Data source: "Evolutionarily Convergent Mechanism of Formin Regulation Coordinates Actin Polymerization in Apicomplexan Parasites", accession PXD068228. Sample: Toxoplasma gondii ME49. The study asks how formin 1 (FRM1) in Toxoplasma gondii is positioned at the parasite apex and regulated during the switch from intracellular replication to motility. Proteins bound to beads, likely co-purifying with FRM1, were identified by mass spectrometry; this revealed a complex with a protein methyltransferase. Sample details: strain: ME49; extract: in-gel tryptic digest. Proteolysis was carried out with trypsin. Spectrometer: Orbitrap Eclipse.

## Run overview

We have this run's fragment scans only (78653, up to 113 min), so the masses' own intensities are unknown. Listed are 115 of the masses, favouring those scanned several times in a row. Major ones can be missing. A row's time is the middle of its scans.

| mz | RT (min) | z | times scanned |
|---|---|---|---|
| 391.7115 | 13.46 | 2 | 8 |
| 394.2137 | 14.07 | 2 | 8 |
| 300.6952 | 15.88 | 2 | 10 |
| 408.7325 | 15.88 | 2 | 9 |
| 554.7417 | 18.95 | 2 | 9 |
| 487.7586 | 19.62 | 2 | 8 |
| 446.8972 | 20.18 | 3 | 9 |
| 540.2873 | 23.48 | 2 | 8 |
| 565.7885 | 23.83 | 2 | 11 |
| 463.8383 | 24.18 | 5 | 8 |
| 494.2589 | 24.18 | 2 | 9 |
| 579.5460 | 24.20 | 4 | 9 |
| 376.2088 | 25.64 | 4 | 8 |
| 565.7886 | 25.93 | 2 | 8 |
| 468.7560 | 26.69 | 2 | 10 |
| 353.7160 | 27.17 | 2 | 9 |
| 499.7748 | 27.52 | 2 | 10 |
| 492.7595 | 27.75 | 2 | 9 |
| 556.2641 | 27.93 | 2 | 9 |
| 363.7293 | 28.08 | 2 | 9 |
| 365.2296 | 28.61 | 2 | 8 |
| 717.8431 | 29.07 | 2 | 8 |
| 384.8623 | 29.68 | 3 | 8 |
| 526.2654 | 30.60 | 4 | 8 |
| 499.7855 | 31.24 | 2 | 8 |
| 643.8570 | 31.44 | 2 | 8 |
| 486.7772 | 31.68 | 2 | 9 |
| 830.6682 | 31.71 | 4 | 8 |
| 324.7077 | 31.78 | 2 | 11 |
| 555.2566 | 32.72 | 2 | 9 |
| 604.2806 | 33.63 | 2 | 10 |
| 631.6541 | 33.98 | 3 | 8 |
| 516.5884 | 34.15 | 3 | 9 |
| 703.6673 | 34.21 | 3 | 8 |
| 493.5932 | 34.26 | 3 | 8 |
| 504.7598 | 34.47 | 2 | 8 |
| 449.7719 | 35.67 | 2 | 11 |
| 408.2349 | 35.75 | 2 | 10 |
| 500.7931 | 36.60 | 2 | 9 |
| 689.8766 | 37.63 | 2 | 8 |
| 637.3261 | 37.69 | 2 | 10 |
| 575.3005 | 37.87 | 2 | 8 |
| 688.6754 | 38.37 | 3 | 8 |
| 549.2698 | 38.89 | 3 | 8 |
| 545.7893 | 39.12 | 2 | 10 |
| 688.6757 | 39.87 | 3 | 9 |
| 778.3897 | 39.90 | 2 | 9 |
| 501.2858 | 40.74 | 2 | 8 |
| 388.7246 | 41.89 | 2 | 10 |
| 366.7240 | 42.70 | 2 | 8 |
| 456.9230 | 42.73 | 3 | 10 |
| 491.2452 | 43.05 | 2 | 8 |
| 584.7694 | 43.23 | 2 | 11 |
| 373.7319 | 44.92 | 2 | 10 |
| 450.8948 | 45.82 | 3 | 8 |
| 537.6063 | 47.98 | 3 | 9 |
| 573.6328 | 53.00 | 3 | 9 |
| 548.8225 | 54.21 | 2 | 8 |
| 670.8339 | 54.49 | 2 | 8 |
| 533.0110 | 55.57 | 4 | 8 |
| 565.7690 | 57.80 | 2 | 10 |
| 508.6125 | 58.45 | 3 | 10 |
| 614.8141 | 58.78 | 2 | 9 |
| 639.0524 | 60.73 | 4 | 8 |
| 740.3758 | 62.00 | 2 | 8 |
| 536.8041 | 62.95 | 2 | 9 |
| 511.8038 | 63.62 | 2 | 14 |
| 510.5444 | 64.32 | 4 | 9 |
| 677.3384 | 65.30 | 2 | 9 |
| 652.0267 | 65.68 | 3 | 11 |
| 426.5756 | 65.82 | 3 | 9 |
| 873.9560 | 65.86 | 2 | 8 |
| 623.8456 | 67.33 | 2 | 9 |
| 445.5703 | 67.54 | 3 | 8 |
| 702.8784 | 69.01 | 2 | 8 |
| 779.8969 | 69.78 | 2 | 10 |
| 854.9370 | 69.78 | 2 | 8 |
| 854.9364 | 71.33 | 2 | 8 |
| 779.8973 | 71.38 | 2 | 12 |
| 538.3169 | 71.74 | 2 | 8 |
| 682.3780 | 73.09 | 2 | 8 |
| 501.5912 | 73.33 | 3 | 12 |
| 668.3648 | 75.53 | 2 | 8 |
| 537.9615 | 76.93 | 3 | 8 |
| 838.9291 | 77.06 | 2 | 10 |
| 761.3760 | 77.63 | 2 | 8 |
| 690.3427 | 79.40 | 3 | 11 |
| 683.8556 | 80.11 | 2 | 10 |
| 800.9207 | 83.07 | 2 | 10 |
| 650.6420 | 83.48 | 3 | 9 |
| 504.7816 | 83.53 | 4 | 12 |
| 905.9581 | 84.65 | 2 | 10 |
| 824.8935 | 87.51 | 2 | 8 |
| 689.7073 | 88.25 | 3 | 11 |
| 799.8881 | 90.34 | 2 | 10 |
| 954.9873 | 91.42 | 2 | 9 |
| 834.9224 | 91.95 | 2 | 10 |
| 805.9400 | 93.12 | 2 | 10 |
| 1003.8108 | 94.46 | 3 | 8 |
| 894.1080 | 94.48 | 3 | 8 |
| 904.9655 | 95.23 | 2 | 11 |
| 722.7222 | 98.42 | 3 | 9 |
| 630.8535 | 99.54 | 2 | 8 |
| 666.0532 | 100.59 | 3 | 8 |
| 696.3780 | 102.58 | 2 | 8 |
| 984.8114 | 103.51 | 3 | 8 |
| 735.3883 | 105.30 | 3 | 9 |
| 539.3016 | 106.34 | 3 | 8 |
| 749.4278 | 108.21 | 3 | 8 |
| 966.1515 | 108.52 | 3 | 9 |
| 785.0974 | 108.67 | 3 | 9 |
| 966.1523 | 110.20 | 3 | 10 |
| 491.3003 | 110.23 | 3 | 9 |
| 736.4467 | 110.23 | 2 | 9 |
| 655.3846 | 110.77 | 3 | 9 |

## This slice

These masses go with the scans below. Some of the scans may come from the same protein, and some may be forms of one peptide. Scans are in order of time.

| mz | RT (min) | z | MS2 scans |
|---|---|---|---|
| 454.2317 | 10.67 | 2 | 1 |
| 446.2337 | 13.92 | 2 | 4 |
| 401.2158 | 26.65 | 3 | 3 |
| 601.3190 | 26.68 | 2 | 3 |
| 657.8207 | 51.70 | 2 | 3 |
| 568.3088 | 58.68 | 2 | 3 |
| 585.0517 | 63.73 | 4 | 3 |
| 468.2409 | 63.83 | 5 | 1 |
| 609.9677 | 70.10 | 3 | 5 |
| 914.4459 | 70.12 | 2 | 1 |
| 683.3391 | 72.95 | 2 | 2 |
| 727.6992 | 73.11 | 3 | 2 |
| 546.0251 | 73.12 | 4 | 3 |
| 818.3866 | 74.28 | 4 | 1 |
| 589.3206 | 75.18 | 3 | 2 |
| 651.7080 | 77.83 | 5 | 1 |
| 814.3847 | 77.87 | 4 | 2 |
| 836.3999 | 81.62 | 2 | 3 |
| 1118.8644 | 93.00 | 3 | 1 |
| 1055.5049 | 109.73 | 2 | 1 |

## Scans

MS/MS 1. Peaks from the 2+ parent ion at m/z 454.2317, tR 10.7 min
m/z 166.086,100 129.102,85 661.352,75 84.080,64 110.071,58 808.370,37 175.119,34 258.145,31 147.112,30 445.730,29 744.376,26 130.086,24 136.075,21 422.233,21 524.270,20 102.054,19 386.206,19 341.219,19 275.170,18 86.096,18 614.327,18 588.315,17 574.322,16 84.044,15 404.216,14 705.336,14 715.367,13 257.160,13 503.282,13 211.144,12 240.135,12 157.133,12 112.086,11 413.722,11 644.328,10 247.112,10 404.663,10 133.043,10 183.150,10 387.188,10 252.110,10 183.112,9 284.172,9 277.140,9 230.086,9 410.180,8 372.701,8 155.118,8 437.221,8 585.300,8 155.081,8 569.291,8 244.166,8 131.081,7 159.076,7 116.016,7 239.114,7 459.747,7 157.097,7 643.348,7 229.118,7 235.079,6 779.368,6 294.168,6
Candidates: {"VM[Oxidation]SAVEQK": "99%"}
Annotated peaks:
* 129.102 = y1-H2O
* 661.352 = y6
* 84.080 = imm(K-NH3)
* 258.145 = y2-NH3
* 147.112 = y1
* 130.086 = y1-NH3
* 422.233 = precursor-CH4SO++
* 102.054 = imm(E)
* 386.206 = y3-H2O
* 275.170 = y2
* 574.322 = y5
* 84.044 = imm(E-H2O)
* 404.216 = y3
* 257.160 = y2-H2O
* 503.282 = y4
* 644.328 = y6-NH3
* 247.112 = b2
* 387.188 = y3-NH3
* 183.112 = b2-CH4SO
* 569.291 = b6-CH4SO
* 643.348 = y6-H2O

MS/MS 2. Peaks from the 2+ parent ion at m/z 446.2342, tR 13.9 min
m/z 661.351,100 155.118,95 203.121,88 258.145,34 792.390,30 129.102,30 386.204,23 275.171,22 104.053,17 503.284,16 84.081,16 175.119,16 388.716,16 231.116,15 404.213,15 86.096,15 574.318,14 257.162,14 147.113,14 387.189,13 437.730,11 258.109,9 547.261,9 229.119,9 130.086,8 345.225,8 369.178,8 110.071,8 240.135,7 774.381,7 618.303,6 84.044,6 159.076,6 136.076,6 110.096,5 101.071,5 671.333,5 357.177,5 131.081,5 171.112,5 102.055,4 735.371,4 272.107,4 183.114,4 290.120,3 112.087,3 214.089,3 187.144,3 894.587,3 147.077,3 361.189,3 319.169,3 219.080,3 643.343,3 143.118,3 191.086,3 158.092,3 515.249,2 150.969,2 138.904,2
Compared with scan 1, the neutral mass is about 16.00 Da lighter. The peaks in common include that scan's y1, y2, y3, y4, y5 and y6. Shifted by that mass: scan 1's b2 to 231.116.
Candidates: {"VMSAVEQK": "99%"}
Annotated peaks:
* 661.351 = y6
* 203.121 = a2
* 258.145 = y2-NH3
* 792.390 = y7
* 129.102 = y1-H2O
* 386.204 = y3-H2O
* 275.171 = y2
* 104.053 = imm(M)
* 503.284 = y4
* 84.081 = imm(K-NH3)
* 231.116 = b2
* 404.213 = y3
* 574.318 = y5
* 257.162 = y2-H2O
* 147.113 = y1
* 387.189 = y3-NH3
* 258.109 = internal-EQ
* 229.119 = internal-VE
* 130.086 = y1-NH3
* 774.381 = y7-H2O
* 84.044 = imm(E-H2O)
* 159.076 = internal-SA
* 101.071 = imm(Q)
* 357.177 = internal-VEQ
* 131.081 = internal-SA-CO
* 171.112 = internal-AV
* 102.055 = imm(E)
* 219.080 = internal-MS
* 643.343 = y6-H2O
* 143.118 = internal-AV-CO
* 191.086 = internal-MS-CO

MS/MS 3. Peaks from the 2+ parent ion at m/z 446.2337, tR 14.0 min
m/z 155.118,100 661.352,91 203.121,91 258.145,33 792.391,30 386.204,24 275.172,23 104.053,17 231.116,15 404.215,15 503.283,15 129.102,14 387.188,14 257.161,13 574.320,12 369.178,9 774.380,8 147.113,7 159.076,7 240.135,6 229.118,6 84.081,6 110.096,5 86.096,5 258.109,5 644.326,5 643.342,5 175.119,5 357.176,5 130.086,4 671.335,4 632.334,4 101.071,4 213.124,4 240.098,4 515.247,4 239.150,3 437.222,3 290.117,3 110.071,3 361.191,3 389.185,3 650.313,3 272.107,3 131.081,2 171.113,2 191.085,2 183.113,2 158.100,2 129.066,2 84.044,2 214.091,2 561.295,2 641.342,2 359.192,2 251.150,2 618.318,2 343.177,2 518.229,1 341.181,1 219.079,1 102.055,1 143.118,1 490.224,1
Same precursor as scan 2 and at about the same time. Recurring here: scan 2's b2, y1, y2, y3, y4, y5, y6 and y7.
Candidates: {"VMSAVEQK": "99%"}
Annotated peaks:
* 661.352 = y6
* 203.121 = a2
* 258.145 = y2-NH3
* 792.391 = y7
* 386.204 = y3-H2O
* 275.172 = y2
* 104.053 = imm(M)
* 231.116 = b2
* 404.215 = y3
* 503.283 = y4
* 129.102 = y1-H2O
* 387.188 = y3-NH3
* 257.161 = y2-H2O
* 574.320 = y5
* 774.380 = y7-H2O
* 147.113 = y1
* 159.076 = internal-SA
* 229.118 = internal-VE
* 84.081 = imm(K-NH3)
* 258.109 = internal-EQ
* 644.326 = y6-NH3
* 643.342 = y6-H2O
* 357.176 = internal-VEQ
* 130.086 = y1-NH3
* 101.071 = imm(Q)
* 240.098 = internal-EQ-H2O
* 290.117 = internal-MSA
* 361.191 = a4
* 389.185 = b4
* 272.107 = internal-MSA-H2O
* 131.081 = internal-SA-CO
* 171.113 = internal-AV
* 191.085 = internal-MS-CO
* 84.044 = imm(E-H2O)
* 219.079 = internal-MS
* 102.055 = imm(E)
* 143.118 = internal-AV-CO

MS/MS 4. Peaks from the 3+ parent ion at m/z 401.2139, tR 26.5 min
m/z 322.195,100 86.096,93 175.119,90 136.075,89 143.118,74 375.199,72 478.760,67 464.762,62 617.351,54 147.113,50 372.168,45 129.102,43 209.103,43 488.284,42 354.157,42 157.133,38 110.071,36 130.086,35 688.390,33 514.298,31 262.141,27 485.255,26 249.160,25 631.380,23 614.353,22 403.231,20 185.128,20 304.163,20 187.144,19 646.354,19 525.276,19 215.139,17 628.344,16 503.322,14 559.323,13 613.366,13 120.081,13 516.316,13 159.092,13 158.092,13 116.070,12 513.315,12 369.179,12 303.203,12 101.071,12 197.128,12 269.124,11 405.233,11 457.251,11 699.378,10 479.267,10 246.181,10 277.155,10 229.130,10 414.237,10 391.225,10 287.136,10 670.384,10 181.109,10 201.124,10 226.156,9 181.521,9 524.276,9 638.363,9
Candidates: {"HAYIAGTLAER": "90%"}
Annotated peaks:
* 86.096 = imm(L/I)
* 175.119 = y1
* 136.075 = imm(Y)
* 375.199 = y3
* 372.168 = b3
* 209.103 = b2
* 488.284 = y4
* 354.157 = b3-H2O
* 110.071 = imm(H)
* 485.255 = b4
* 304.163 = y2
* 646.354 = y6
* 628.344 = y6-H2O
* 158.092 = y1-NH3
* 699.378 = y7-H2O
* 287.136 = y2-NH3
* 181.109 = a2
* 524.276 = y10-NH3++

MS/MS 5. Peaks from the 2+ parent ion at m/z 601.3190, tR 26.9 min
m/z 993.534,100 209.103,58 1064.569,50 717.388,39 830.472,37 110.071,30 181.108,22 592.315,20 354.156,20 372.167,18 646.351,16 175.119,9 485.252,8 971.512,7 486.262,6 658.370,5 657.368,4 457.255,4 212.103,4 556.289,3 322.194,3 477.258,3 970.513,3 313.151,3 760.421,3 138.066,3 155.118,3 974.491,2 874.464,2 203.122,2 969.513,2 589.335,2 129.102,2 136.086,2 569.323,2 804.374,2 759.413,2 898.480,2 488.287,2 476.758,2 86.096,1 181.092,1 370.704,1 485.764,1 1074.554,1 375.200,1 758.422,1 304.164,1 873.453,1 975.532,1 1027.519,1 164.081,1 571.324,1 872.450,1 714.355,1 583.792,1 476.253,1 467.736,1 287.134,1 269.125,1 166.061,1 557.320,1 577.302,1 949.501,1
Same neutral mass as scan 4, in a different charge state and at about the same time. The peaks in common include that scan's b2, b3, b4, y1, y2, y3, y4 and y6.
Candidates: {"HAYIAGTLAER": "99%"}
Annotated peaks:
* 993.534 = y9
* 209.103 = b2
* 1064.569 = y10
* 717.388 = y7
* 830.472 = y8
* 110.071 = imm(H)
* 181.108 = a2
* 592.315 = precursor-H2O++
* 354.156 = b3-H2O
* 372.167 = b3
* 646.351 = y6
* 175.119 = y1
* 485.252 = b4
* 457.255 = a4
* 556.289 = b5
* 589.335 = y5
* 898.480 = b9
* 488.287 = y4
* 86.096 = imm(L/I)
* 375.200 = y3
* 304.164 = y2
* 975.532 = y9-H2O
* 1027.519 = b10
* 571.324 = y5-H2O
* 714.355 = b7
* 287.134 = y2-NH3

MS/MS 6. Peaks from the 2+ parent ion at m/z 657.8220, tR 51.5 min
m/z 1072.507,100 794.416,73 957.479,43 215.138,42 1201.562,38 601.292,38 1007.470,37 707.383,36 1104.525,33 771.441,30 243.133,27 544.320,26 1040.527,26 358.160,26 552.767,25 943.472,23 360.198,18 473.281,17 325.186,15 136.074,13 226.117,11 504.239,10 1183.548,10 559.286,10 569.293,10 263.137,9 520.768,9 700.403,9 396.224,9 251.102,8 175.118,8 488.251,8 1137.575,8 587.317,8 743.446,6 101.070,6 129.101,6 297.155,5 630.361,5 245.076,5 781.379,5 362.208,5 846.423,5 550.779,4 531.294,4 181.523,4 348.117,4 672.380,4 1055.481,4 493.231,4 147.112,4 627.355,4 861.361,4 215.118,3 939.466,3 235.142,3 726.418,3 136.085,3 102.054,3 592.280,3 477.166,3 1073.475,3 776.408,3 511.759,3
Candidates: {"LEDYSYALGQR": "99%"}
Annotated peaks:
* 1072.507 = y9
* 794.416 = y7
* 957.479 = y8
* 215.138 = a2
* 1201.562 = y10
* 707.383 = y6
* 243.133 = b2
* 544.320 = y5
* 358.160 = b3
* 360.198 = y3
* 473.281 = y4
* 136.074 = imm(Y)
* 1183.548 = y10-H2O
* 251.102 = internal-YS
* 175.118 = y1
* 101.070 = imm(Q)
* 245.076 = internal-ED
* 1055.481 = y9-NH3
* 939.466 = y8-H2O
* 102.054 = imm(E)
* 592.280 = y10-H2O++
* 776.408 = y7-H2O

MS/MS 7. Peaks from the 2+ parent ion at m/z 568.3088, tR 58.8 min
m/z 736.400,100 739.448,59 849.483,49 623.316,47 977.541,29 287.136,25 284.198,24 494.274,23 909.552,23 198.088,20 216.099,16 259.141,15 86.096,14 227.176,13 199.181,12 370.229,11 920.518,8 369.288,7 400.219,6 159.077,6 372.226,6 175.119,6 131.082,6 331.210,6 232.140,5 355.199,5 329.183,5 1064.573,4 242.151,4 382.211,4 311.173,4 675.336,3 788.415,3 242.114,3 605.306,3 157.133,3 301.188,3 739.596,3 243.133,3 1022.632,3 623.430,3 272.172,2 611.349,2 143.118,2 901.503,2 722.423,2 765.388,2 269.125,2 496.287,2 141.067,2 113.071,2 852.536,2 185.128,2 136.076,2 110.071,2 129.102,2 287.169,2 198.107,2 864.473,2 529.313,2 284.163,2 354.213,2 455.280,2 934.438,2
Candidates: {"ASGAILEYVGR": "99%"}
Annotated peaks:
* 736.400 = y6
* 849.483 = y7
* 623.316 = y5
* 977.541 = y9
* 287.136 = b4
* 494.274 = y4
* 198.088 = b3-H2O
* 216.099 = b3
* 259.141 = a4
* 86.096 = imm(L/I)
* 920.518 = y8
* 400.219 = b5
* 159.077 = b2
* 372.226 = a5
* 175.119 = y1
* 131.082 = a2
* 331.210 = y3
* 232.140 = y2
* 329.183 = internal-SGAI
* 1064.573 = y10
* 242.151 = internal-GAI
* 382.211 = b5-H2O
* 605.306 = y5-H2O
* 157.133 = internal-AI-CO
* 243.133 = internal-LE
* 269.125 = b4-H2O
* 141.067 = b2-H2O
* 185.128 = internal-AI
* 136.076 = imm(Y)
Likely interfering peptide: ILGLPIERPK (2+), giving b2 227.176, b3 284.198, y4 529.313, y6 739.448, y7 852.536, y8 909.552, y9 1022.632

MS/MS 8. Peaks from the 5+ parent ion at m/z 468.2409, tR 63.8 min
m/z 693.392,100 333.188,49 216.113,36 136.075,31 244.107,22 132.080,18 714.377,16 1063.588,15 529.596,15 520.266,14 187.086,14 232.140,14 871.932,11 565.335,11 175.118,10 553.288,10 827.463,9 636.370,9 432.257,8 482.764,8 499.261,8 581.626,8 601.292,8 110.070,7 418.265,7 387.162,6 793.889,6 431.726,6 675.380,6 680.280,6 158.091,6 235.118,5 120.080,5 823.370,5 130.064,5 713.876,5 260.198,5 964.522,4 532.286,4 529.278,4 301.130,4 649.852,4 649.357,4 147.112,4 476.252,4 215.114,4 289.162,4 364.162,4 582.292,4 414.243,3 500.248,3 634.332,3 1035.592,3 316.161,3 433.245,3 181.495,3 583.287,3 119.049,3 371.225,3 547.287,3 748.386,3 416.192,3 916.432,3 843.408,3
Candidates: {"RDDLTIIHVPHEC[Carbamidomethyl]VGYVTGR": "99%"}
Annotated peaks:
* 333.188 = y3
* 136.075 = imm(Y)
* 714.377 = b6
* 1063.588 = b9
* 529.596 = b13+++
* 232.140 = y2
* 871.932 = b15++
* 175.118 = y1
* 827.463 = b7
* 432.257 = y4
* 482.764 = b8++
* 581.626 = b15+++
* 601.292 = b5
* 110.070 = imm(H)
* 387.162 = b3
* 793.889 = b13++
* 680.280 = internal-PHEC[Carbamidomethyl]VG
* 158.091 = y1-NH3
* 235.118 = internal-PH
* 713.876 = b12++
* 964.522 = b8
* 649.357 = b11++
* 476.252 = b12+++
* 215.114 = y2-NH3
* 364.162 = internal-PHE
* 414.243 = y4-H2O
* 500.248 = b4
* 634.332 = y6-H2O
* 1035.592 = a9
* 316.161 = y3-NH3
* 583.287 = b5-H2O

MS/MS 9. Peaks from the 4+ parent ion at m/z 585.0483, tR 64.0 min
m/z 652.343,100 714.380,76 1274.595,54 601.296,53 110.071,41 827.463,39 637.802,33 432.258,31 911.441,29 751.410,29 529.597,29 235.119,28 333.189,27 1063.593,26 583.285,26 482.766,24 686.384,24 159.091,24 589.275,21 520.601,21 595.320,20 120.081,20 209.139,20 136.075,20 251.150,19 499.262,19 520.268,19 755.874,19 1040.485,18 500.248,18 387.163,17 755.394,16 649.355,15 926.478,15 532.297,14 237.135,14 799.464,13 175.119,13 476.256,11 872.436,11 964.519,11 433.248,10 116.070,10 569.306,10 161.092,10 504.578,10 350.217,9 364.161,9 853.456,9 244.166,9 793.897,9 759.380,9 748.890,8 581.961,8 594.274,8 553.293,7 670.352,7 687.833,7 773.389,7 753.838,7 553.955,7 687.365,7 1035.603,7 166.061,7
The same neutral mass as scan 8, in a different charge state and at about the same time. Recurring here: that scan's b9, b11++, b12+++, b13++, b13+++, y1, y3 and y4.
Candidates: {"RDDLTIIHVPHEC[Carbamidomethyl]VGYVTGR": "99%"}
Annotated peaks:
* 652.343 = y6
* 714.380 = b6
* 1274.595 = y11
* 601.296 = b5
* 110.071 = imm(H)
* 827.463 = b7
* 637.802 = y11++
* 432.258 = y4
* 911.441 = y8
* 751.410 = y7
* 529.597 = b13+++
* 235.119 = internal-PH
* 333.189 = y3
* 1063.593 = b9
* 583.285 = b5-H2O
* 482.766 = b8++
* 686.384 = a6
* 589.275 = y10++
* 595.320 = y5
* 209.139 = internal-HV-CO
* 136.075 = imm(Y)
* 251.150 = internal-IH
* 1040.485 = y9
* 500.248 = b4
* 387.163 = b3
* 649.355 = b11++
* 532.297 = b9++
* 237.135 = internal-HV
* 799.464 = a7
* 175.119 = y1
* 476.256 = b12+++
* 964.519 = b8
* 350.217 = internal-IHV
* 364.161 = internal-PHE
* 793.897 = b13++
* 1035.603 = a9

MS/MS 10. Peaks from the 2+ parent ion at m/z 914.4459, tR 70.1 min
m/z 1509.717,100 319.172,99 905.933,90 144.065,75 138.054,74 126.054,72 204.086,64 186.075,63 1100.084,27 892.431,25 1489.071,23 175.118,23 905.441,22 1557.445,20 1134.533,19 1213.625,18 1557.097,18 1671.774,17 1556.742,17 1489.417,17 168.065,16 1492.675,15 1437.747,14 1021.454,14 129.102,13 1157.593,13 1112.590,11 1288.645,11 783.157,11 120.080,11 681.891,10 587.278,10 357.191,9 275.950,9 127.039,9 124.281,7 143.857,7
Candidates: {"RAEEETGTFIFLDGSR": "99%"}
Annotated peaks:
* 1509.717 = b13
* 319.172 = y3
* 905.933 = precursor-NH3++
* 175.118 = y1
* 905.441 = precursor-H2O++
* 1134.533 = b10
* 1213.625 = y11
* 1671.774 = y15
* 1492.675 = b13-NH3
* 1021.454 = b9
* 1112.590 = y10
* 120.080 = imm(F)
* 357.191 = b3

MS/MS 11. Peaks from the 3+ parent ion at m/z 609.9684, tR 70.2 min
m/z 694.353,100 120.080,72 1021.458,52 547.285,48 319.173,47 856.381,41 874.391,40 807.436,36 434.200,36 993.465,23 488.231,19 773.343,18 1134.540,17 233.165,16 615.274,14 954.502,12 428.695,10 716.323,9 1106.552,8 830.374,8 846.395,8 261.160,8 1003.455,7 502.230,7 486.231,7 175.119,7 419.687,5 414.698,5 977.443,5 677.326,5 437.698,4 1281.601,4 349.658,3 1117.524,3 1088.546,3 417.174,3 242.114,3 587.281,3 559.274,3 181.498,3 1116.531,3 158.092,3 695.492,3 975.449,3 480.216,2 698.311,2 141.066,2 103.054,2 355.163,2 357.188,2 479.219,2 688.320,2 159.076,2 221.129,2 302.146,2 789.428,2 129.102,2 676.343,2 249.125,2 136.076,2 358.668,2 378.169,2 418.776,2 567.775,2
Same neutral mass as scan 10, in a different charge state and at about the same time. The peaks in common include that scan's b3, b9, b10, y1 and y3.
Candidates: {"RAEEETGTFIFLDGSR": "99%"}
Annotated peaks:
* 694.353 = y6
* 120.080 = imm(F)
* 1021.458 = b9
* 547.285 = y5
* 319.173 = y3
* 856.381 = b8-H2O
* 874.391 = b8
* 807.436 = y7
* 434.200 = y4
* 993.465 = a9
* 773.343 = b7
* 1134.540 = b10
* 233.165 = internal-FI-CO
* 615.274 = b5
* 954.502 = y8
* 428.695 = b8-H2O++
* 716.323 = b6
* 1106.552 = a10
* 846.395 = a8
* 261.160 = internal-FI
* 1003.455 = b9-H2O
* 502.230 = b9-H2O++
* 486.231 = b4
* 175.119 = y1
* 677.326 = y6-NH3
* 437.698 = b8++
* 1281.601 = b11
* 349.658 = b6-H2O++
* 1117.524 = b10-NH3
* 417.174 = y4-NH3
* 587.281 = a5
* 1116.531 = b10-H2O
* 158.092 = y1-NH3
* 698.311 = b6-H2O
* 141.066 = internal-TG-H2O
* 357.188 = b3
* 159.076 = internal-TG
* 221.129 = internal-TF-CO
* 302.146 = y3-NH3
* 789.428 = y7-H2O
* 676.343 = y6-H2O
* 249.125 = internal-TF
* 358.668 = b6++
* 378.169 = b7-H2O++
* 567.775 = b10++

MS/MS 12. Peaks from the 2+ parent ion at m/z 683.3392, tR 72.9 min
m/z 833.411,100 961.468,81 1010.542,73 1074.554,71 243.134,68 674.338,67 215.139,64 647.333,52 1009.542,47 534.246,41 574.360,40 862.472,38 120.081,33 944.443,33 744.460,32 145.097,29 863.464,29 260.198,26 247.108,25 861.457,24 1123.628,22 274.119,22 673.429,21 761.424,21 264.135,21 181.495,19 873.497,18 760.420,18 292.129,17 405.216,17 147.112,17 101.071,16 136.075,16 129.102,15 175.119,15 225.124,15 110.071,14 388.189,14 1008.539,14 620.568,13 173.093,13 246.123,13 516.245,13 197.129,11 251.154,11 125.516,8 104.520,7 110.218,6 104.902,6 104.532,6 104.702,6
Candidates: {"QYLQWLC[Carbamidomethyl]AQR": "99%"}
Annotated peaks:
* 833.411 = y6
* 961.468 = y7
* 1074.554 = y8
* 674.338 = precursor-H2O++
* 647.333 = y5
* 534.246 = y4
* 944.443 = y7-NH3
* 274.119 = b2-H2O
* 264.135 = a2
* 292.129 = b2
* 405.216 = b3
* 101.071 = a1
* 136.075 = imm(Y)
* 175.119 = y1
* 388.189 = b3-NH3
* 516.245 = b4-NH3

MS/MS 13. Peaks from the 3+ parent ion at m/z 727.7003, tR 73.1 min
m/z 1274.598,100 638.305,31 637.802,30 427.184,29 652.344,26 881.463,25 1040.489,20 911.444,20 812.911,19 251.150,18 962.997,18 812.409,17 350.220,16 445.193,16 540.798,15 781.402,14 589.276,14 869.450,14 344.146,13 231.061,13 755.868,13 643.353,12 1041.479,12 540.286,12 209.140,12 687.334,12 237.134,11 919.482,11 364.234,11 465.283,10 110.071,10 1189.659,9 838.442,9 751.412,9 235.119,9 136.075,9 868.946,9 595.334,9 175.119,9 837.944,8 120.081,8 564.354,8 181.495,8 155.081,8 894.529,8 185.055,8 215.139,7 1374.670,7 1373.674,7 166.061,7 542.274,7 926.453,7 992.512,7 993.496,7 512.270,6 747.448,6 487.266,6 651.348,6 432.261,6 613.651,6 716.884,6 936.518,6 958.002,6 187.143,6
Against scan 9, the neutral mass is about 156.09 Da lighter. The peaks in common include scan 9's y4, y6, y7, y8, y9, y10++, y11 and y11++.
Candidates: {"DDLTIIHVPHEC[Carbamidomethyl]VGYVTGR": "99%"}
Annotated peaks:
* 1274.598 = y11
* 638.305 = y11++ M+1
* 637.802 = y11++
* 427.184 = b4-H2O
* 652.344 = y6
* 1040.489 = y9
* 911.444 = y8
* 812.911 = y14++ M+1
* 251.150 = internal-IH
* 812.409 = y14++
* 350.220 = internal-IHV
* 445.193 = b4
* 589.276 = y10++
* 869.450 = y15++ M+1
* 344.146 = b3
* 231.061 = b2
* 755.868 = y13++
* 209.140 = internal-HV-CO
* 687.334 = y12++
* 237.134 = internal-HV
* 919.482 = y16++
* 364.234 = internal-IIH
* 465.283 = internal-TIIH
* 110.071 = imm(H)
* 751.412 = y7
* 235.119 = internal-PH
* 136.075 = imm(Y)
* 868.946 = y15++
* 175.119 = y1
* 215.139 = internal-LT
* 1374.670 = y12 M+1
* 1373.674 = y12
* 432.261 = y4
* 187.143 = internal-LT-CO

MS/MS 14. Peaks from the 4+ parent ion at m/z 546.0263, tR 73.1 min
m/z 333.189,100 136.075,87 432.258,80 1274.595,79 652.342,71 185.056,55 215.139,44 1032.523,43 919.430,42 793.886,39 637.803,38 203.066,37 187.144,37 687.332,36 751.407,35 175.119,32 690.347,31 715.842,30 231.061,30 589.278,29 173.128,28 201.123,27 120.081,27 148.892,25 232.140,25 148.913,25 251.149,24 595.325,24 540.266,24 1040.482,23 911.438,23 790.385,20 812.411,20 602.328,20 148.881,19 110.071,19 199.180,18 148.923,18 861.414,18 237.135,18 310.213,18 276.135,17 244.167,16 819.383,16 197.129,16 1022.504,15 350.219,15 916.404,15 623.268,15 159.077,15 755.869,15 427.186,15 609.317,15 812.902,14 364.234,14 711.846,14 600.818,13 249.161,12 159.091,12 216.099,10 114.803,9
Same neutral mass as scan 13, in a different charge state and at about the same time. Recurring here: that scan's y8, y9, y10++, y11, y11++, y12++, y13++ and y14++.
Candidates: {"DDLTIIHVPHEC[Carbamidomethyl]VGYVTGR": "99%"}
Annotated peaks:
* 333.189 = y3
* 136.075 = imm(Y)
* 432.258 = y4
* 1274.595 = y11
* 652.342 = y6
* 215.139 = internal-LT
* 793.886 = b14++
* 637.803 = y11++
* 203.066 = a2
* 187.144 = internal-LT-CO
* 687.332 = y12++
* 751.407 = y7
* 175.119 = y1
* 715.842 = b12++
* 231.061 = b2
* 589.278 = y10++
* 173.128 = internal-VT-CO
* 201.123 = internal-VT
* 232.140 = y2
* 251.149 = internal-IH
* 595.325 = y5
* 540.266 = b5-H2O
* 1040.482 = y9
* 911.438 = y8
* 812.411 = y14++
* 110.071 = imm(H)
* 237.135 = internal-HV
* 197.129 = internal-VP
* 350.219 = internal-IHV
* 159.077 = internal-TG
* 755.869 = y13++
* 427.186 = b4-H2O
* 364.234 = internal-IIH

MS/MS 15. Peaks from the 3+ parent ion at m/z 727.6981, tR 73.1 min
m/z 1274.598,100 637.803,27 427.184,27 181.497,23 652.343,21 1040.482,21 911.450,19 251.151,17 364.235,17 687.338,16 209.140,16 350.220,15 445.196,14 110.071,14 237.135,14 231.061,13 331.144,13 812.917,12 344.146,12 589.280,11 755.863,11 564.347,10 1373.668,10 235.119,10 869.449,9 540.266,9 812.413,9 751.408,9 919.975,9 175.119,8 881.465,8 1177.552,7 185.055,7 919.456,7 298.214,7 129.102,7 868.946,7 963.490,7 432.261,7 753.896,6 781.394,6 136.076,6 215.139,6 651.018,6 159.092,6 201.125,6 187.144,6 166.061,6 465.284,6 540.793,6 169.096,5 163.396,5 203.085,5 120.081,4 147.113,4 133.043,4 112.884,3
Same neutral mass as scan 14, in a different charge state and at about the same time. The peaks in common include that scan's y8, y9, y10++, y11, y11++, y12++, y13++ and y14++.
Candidates: {"DDLTIIHVPHEC[Carbamidomethyl]VGYVTGR": "99%"}
Annotated peaks:
* 1274.598 = y11
* 637.803 = y11++
* 427.184 = b4-H2O
* 652.343 = y6
* 1040.482 = y9
* 911.450 = y8
* 251.151 = internal-IH
* 364.235 = internal-IIH
* 687.338 = y12++
* 209.140 = internal-HV-CO
* 350.220 = internal-IHV
* 445.196 = b4
* 110.071 = imm(H)
* 237.135 = internal-HV
* 231.061 = b2
* 812.917 = y14++ M+1
* 344.146 = b3
* 589.280 = y10++
* 755.863 = y13++
* 1373.668 = y12
* 235.119 = internal-PH
* 869.449 = y15++ M+1
* 540.266 = b5-H2O
* 812.413 = y14++
* 751.408 = y7
* 175.119 = y1
* 1177.552 = y10
* 919.456 = y16++
* 868.946 = y15++
* 432.261 = y4
* 136.076 = imm(Y)
* 215.139 = internal-LT
* 651.018 = y17+++
* 201.125 = internal-VT
* 187.144 = internal-LT-CO
* 465.284 = internal-TIIH
* 133.043 = imm(C(cam))

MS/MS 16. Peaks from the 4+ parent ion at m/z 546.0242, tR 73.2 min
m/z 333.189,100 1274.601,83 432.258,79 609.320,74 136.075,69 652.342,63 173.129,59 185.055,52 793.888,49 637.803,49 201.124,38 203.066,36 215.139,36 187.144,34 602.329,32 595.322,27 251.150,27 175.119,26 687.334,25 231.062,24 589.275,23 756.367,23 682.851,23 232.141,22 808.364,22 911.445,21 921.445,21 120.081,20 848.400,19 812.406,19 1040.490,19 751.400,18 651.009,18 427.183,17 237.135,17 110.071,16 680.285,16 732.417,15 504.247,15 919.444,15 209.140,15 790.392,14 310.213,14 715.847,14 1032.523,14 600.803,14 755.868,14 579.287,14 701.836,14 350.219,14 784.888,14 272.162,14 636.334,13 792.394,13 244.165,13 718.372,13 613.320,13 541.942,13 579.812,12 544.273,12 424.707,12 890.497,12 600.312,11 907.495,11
Same neutral mass as scan 15, in a different charge state and at about the same time. Shared peaks include that scan's y9, y10++, y11, y11++, y12++, y13++, y14++ and y17+++.
Candidates: {"DDLTIIHVPHEC[Carbamidomethyl]VGYVTGR": "99%"}
Annotated peaks:
* 333.189 = y3
* 1274.601 = y11
* 432.258 = y4
* 136.075 = imm(Y)
* 652.342 = y6
* 173.129 = internal-VT-CO
* 793.888 = b14++
* 637.803 = y11++
* 201.124 = internal-VT
* 203.066 = a2
* 215.139 = internal-LT
* 187.144 = internal-LT-CO
* 595.322 = y5
* 251.150 = internal-IH
* 175.119 = y1
* 687.334 = y12++
* 231.062 = b2
* 589.275 = y10++
* 756.367 = b13-H2O++
* 232.141 = y2
* 911.445 = y8
* 812.406 = y14++
* 1040.490 = y9
* 651.009 = y17+++
* 427.183 = b4-H2O
* 237.135 = internal-HV
* 110.071 = imm(H)
* 680.285 = internal-PHEC[Carbamidomethyl]VG
* 504.247 = y13+++
* 209.140 = internal-HV-CO
* 715.847 = b12++
* 755.868 = y13++
* 350.219 = internal-IHV
* 784.888 = b14-H2O++
* 613.320 = y16+++
* 541.942 = y14+++
* 907.495 = b8

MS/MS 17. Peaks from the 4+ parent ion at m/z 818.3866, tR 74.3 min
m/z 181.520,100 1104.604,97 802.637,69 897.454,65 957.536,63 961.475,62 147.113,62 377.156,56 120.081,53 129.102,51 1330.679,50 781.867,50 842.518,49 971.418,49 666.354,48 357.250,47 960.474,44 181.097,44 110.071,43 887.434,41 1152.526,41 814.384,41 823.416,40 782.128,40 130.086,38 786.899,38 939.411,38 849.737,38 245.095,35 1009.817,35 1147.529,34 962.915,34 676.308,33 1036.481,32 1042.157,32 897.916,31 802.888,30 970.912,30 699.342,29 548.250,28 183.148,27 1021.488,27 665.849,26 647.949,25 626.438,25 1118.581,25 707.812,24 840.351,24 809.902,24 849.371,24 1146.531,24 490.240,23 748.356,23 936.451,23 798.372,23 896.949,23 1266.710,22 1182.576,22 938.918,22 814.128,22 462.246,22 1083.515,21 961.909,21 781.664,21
Candidates: {"M[Oxidation]PGYFIKDDEEHFSNNPEFDTDRIPIK": "90%"}
Annotated peaks:
* 1104.604 = y9
* 957.536 = y8
* 147.113 = y1
* 120.081 = imm(F)
* 129.102 = y1-H2O
* 1330.679 = y11
* 842.518 = y7
* 971.418 = b16++ M+1
* 357.250 = y3
* 181.097 = b2-CH4SO
* 110.071 = imm(H)
* 814.384 = precursor-NH3++++ M+1
* 823.416 = y14++
* 130.086 = y1-NH3
* 245.095 = b2
* 1042.157 = b26+++
* 970.912 = b16++
* 548.250 = b5-CH4SO
* 1021.488 = y17-NH3++
* 665.849 = y11++
* 626.438 = y5
* 896.949 = y15++
* 814.128 = precursor-NH3++++
* 961.909 = b16-H2O++

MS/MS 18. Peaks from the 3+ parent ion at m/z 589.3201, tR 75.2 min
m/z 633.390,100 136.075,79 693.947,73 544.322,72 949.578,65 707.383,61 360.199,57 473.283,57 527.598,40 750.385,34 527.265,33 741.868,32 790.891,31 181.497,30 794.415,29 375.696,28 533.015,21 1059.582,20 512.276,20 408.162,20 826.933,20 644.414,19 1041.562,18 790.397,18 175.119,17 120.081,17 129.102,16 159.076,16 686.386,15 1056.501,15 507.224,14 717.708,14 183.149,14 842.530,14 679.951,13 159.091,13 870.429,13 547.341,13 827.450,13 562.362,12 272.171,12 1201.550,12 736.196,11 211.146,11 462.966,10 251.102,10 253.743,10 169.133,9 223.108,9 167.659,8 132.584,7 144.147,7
Compared with scan 6, the neutral mass is about 451.31 Da heavier. The peaks in common include scan 6's y1, y3, y4, y5, y6, y7 and y10.
Candidates: {"IPIKLEDYSYALGQR": "99%"}
Annotated peaks:
* 136.075 = imm(Y)
* 544.322 = y5
* 707.383 = y6
* 360.199 = y3
* 473.283 = y4
* 794.415 = y7
* 1059.582 = b9
* 826.933 = y14++
* 1041.562 = b9-H2O
* 175.119 = y1
* 183.149 = a2
* 1201.550 = y10
* 211.146 = b2

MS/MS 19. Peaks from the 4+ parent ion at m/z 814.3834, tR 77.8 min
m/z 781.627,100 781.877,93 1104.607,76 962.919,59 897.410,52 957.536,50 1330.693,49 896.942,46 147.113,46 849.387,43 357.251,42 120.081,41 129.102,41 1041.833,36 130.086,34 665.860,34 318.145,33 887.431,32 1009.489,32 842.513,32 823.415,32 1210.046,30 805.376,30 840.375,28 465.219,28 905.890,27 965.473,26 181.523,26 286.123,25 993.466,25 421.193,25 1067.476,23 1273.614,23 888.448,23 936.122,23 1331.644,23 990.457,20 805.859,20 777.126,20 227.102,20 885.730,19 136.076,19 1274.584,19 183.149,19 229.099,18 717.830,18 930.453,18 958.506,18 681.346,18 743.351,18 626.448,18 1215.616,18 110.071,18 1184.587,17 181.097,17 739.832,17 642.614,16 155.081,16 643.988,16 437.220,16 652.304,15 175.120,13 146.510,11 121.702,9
Against scan 17, this peptide measures about 16.01 Da lighter. Shared peaks include scan 17's y3, y7, y8, y9, y11, y11++, y14++ and y15++. Shifted by that mass, divided by the ion's charge: scan 17's b16++ to 962.919.
Candidates: {"MPGYFIKDDEEHFSNNPEFDTDRIPIK": "99%"}
Annotated peaks:
* 781.627 = y26++++
* 781.877 = y26++++ M+1
* 1104.607 = y9
* 962.919 = b16++
* 957.536 = y8
* 1330.693 = y11
* 896.942 = y15++
* 147.113 = y1
* 849.387 = y21+++
* 357.251 = y3
* 120.081 = imm(F)
* 129.102 = y1-H2O
* 1041.833 = y26+++
* 130.086 = y1-NH3
* 665.860 = y11++
* 318.145 = internal-PGY
* 1009.489 = y25+++
* 842.513 = y7
* 823.415 = y14++
* 905.890 = b15++
* 965.473 = y16++
* 286.123 = b3
* 1067.476 = b9
* 1273.614 = y21++
* 888.448 = y15-NH3++
* 936.122 = y23+++
* 990.457 = y24+++
* 227.102 = internal-PE
* 136.076 = imm(Y)
* 229.099 = b2
* 1215.616 = y10-H2O
* 110.071 = imm(H)
* 155.081 = internal-PG
* 643.988 = y16+++

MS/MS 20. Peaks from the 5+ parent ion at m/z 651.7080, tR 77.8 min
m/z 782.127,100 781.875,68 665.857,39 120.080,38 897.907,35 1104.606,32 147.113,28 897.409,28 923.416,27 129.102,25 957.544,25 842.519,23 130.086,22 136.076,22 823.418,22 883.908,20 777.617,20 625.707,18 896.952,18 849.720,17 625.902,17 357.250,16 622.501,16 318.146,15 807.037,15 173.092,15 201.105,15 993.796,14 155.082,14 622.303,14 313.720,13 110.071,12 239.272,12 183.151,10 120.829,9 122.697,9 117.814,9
Same neutral mass as scan 19, at another charge and at about the same time. Recurring here: scan 19's y1, y3, y7, y8, y9, y11++, y14++ and y15++.
Candidates: {"MPGYFIKDDEEHFSNNPEFDTDRIPIK": "90%"}
Annotated peaks:
* 665.857 = y11++
* 120.080 = imm(F)
* 1104.606 = y9
* 147.113 = y1
* 129.102 = y1-H2O
* 957.544 = y8
* 842.519 = y7
* 130.086 = y1-NH3
* 136.076 = imm(Y)
* 823.418 = y14++
* 896.952 = y15++
* 357.250 = y3
* 318.146 = internal-PGY
* 201.105 = a2
* 313.720 = y5++
* 110.071 = imm(H)

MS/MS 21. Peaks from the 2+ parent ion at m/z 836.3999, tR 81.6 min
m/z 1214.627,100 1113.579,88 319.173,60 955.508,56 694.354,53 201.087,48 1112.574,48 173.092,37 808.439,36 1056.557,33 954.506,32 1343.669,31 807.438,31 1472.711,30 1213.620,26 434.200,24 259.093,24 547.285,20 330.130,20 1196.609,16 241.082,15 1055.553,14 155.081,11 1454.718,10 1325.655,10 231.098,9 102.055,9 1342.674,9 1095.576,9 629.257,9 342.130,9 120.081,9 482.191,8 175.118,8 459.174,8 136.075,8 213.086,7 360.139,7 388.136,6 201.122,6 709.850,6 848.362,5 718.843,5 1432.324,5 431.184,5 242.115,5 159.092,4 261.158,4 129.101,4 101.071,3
Compared with scan 10, this peptide measures about 156.09 Da lighter. Recurring here: that scan's y1, y3, y10 and y11.
Candidates: {"AEEETGTFIFLDGSR": "99%"}
Annotated peaks:
* 319.173 = y3
* 694.354 = y6
* 201.087 = b2
* 1112.574 = y10
* 173.092 = a2
* 954.506 = y8
* 807.438 = y7
* 1213.620 = y11
* 434.200 = y4
* 259.093 = internal-EE
* 547.285 = y5
* 330.130 = b3
* 1196.609 = y11-NH3
* 241.082 = internal-EE-H2O
* 1055.553 = y9
* 231.098 = internal-ET
* 102.055 = imm(E)
* 1342.674 = y12
* 342.130 = internal-EET-H2O
* 120.081 = imm(F)
* 175.118 = y1
* 459.174 = b4
* 213.086 = internal-ET-H2O
* 360.139 = internal-EET
* 388.136 = internal-EEE
* 261.158 = internal-FI

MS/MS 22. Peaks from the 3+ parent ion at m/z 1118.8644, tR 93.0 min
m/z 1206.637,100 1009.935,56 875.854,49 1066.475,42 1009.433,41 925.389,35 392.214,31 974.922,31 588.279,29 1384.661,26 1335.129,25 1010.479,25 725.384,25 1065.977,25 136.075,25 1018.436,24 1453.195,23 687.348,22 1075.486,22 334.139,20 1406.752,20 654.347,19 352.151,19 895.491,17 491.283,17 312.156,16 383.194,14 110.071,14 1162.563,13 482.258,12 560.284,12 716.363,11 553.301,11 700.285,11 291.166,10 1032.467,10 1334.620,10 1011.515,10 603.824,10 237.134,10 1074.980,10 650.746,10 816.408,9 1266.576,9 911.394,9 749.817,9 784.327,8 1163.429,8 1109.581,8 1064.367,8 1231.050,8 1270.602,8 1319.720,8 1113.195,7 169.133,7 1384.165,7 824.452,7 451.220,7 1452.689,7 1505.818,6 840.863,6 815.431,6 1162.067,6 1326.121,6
Candidates: {"TSYVHVETDGRDDC[Carbamidomethyl]DVVSLPVDAVAYVTGSK": "99%"}
Annotated peaks:
* 1206.637 = y12
* 1009.935 = b18-H2O++ M+1
* 875.854 = b15++
* 1066.475 = b19-NH3++
* 1009.433 = b18-H2O++
* 925.389 = b16++
* 392.214 = y4
* 974.922 = b17++
* 588.279 = b5
* 1335.129 = y25++ M+1
* 725.384 = y7
* 1065.977 = b19-H2O++
* 136.075 = imm(Y)
* 1018.436 = b18++
* 687.348 = b6
* 1075.486 = b19++ M+1
* 334.139 = b3-H2O
* 1406.752 = y14
* 654.347 = y6
* 352.151 = b3
* 895.491 = y9
* 491.283 = y5
* 312.156 = internal-PVD
* 383.194 = internal-PVDA
* 110.071 = imm(H)
* 1162.563 = y22++ M+1
* 560.284 = a5
* 553.301 = internal-PVDAVA
* 291.166 = y3
* 1032.467 = b9
* 1334.620 = y25++
* 603.824 = y12++
* 237.134 = internal-VH
* 1074.980 = b19++
* 1109.581 = y11
* 1319.720 = y13
* 1113.195 = precursor-NH3+++
* 1384.165 = y26++
* 824.452 = y8
* 451.220 = b4
* 1452.689 = y27++
* 1505.818 = y15
* 1162.067 = y22++
* 1326.121 = y25-NH3++

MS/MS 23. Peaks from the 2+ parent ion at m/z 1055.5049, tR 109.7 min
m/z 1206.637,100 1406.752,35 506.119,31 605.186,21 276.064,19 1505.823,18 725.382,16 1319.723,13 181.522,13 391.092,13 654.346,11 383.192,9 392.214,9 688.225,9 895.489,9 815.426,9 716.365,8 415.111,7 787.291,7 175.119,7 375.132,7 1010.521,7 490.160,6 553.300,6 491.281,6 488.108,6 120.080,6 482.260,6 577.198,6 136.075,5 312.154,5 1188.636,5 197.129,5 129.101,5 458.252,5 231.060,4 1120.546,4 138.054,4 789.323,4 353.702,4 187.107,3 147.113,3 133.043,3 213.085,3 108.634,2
Compared with scan 22, the neutral mass is about 1244.58 Da lighter. Shared peaks include that scan's y5, y6, y7, y9, y12, y13, y14 and y15.
Candidates: {"DDC[Carbamidomethyl]DVVSLPVDAVAYVTGSK": "99%"}
Annotated peaks:
* 1206.637 = y12
* 1406.752 = y14
* 506.119 = b4
* 605.186 = b5
* 276.064 = internal-DC[Carbamidomethyl]
* 1505.823 = y15
* 725.382 = y7
* 1319.723 = y13
* 391.092 = b3
* 654.346 = y6
* 383.192 = internal-PVDA
* 392.214 = y4
* 895.489 = y9
* 375.132 = internal-C[Carbamidomethyl]DV
* 1010.521 = y10
* 490.160 = internal-DC[Carbamidomethyl]DV
* 553.300 = internal-PVDAVA
* 491.281 = y5
* 488.108 = b4-H2O
* 482.260 = internal-PVDAV
* 136.075 = imm(Y)
* 312.154 = internal-PVD
* 1188.636 = y12-H2O
* 197.129 = internal-PV
* 129.101 = y1-H2O
* 231.060 = b2
* 187.107 = internal-VS
* 147.113 = y1
* 133.043 = imm(C(cam))

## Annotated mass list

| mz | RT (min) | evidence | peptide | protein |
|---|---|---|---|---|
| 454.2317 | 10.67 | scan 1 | VM[Oxidation]SAVEQK | Domain K-type RNA binding proteins family protein (A0A125YQ54) |
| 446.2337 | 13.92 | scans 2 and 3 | VMSAVEQK | Domain K-type RNA binding proteins family protein (A0A125YQ54) |
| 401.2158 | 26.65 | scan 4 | HAYIAGTLAER | Domain K-type RNA binding proteins family protein (A0A125YQ54) |
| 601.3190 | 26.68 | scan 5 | HAYIAGTLAER | Domain K-type RNA binding proteins family protein (A0A125YQ54) |
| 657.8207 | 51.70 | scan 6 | LEDYSYALGQR | Domain K-type RNA binding proteins family protein (A0A125YQ54) |
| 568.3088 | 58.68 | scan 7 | ASGAILEYVGR | Domain K-type RNA binding proteins family protein (A0A125YQ54) |
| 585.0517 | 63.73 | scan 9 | RDDLTIIHVPHEC[Carbamidomethyl]VGYVTGR | Domain K-type RNA binding proteins family protein (A0A125YQ54) |
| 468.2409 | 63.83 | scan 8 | RDDLTIIHVPHEC[Carbamidomethyl]VGYVTGR | Domain K-type RNA binding proteins family protein (A0A125YQ54) |
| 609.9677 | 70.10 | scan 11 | RAEEETGTFIFLDGSR | Domain K-type RNA binding proteins family protein (A0A125YQ54) |
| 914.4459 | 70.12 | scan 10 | RAEEETGTFIFLDGSR | Domain K-type RNA binding proteins family protein (A0A125YQ54) |
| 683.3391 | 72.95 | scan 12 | QYLQWLC[Carbamidomethyl]AQR | Domain K-type RNA binding proteins family protein (A0A125YQ54) |
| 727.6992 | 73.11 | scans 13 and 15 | DDLTIIHVPHEC[Carbamidomethyl]VGYVTGR | Domain K-type RNA binding proteins family protein (A0A125YQ54) |
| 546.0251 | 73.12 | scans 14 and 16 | DDLTIIHVPHEC[Carbamidomethyl]VGYVTGR | Domain K-type RNA binding proteins family protein (A0A125YQ54) |
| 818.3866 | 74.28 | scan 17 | M[Oxidation]PGYFIKDDEEHFSNNPEFDTDRIPIK | Domain K-type RNA binding proteins family protein (A0A125YQ54) |
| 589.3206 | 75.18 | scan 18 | IPIKLEDYSYALGQR | Domain K-type RNA binding proteins family protein (A0A125YQ54) |
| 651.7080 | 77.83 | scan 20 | MPGYFIKDDEEHFSNNPEFDTDRIPIK | Domain K-type RNA binding proteins family protein (A0A125YQ54) |
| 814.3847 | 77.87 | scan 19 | MPGYFIKDDEEHFSNNPEFDTDRIPIK | Domain K-type RNA binding proteins family protein (A0A125YQ54) |
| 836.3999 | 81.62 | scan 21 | AEEETGTFIFLDGSR | Domain K-type RNA binding proteins family protein (A0A125YQ54) |
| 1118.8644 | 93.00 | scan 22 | TSYVHVETDGRDDC[Carbamidomethyl]DVVSLPVDAVAYVTGSK | Domain K-type RNA binding proteins family protein (A0A125YQ54) |
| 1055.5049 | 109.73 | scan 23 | DDC[Carbamidomethyl]DVVSLPVDAVAYVTGSK | Domain K-type RNA binding proteins family protein (A0A125YQ54) |

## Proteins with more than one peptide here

- Scans 1, 2, 3, 4, 5, 6, 7, 8, 9, 10, 11, 12, 13, 14, 15, 16, 17, 18, 19, 20, 21, 22 and 23: 13 peptides of Domain K-type RNA binding proteins family protein (TGME49_235930, A0A125YQ54). These scans cover residues 191-210, 258-303, 313-334, 339-379 and 385-400 of its 570 residues.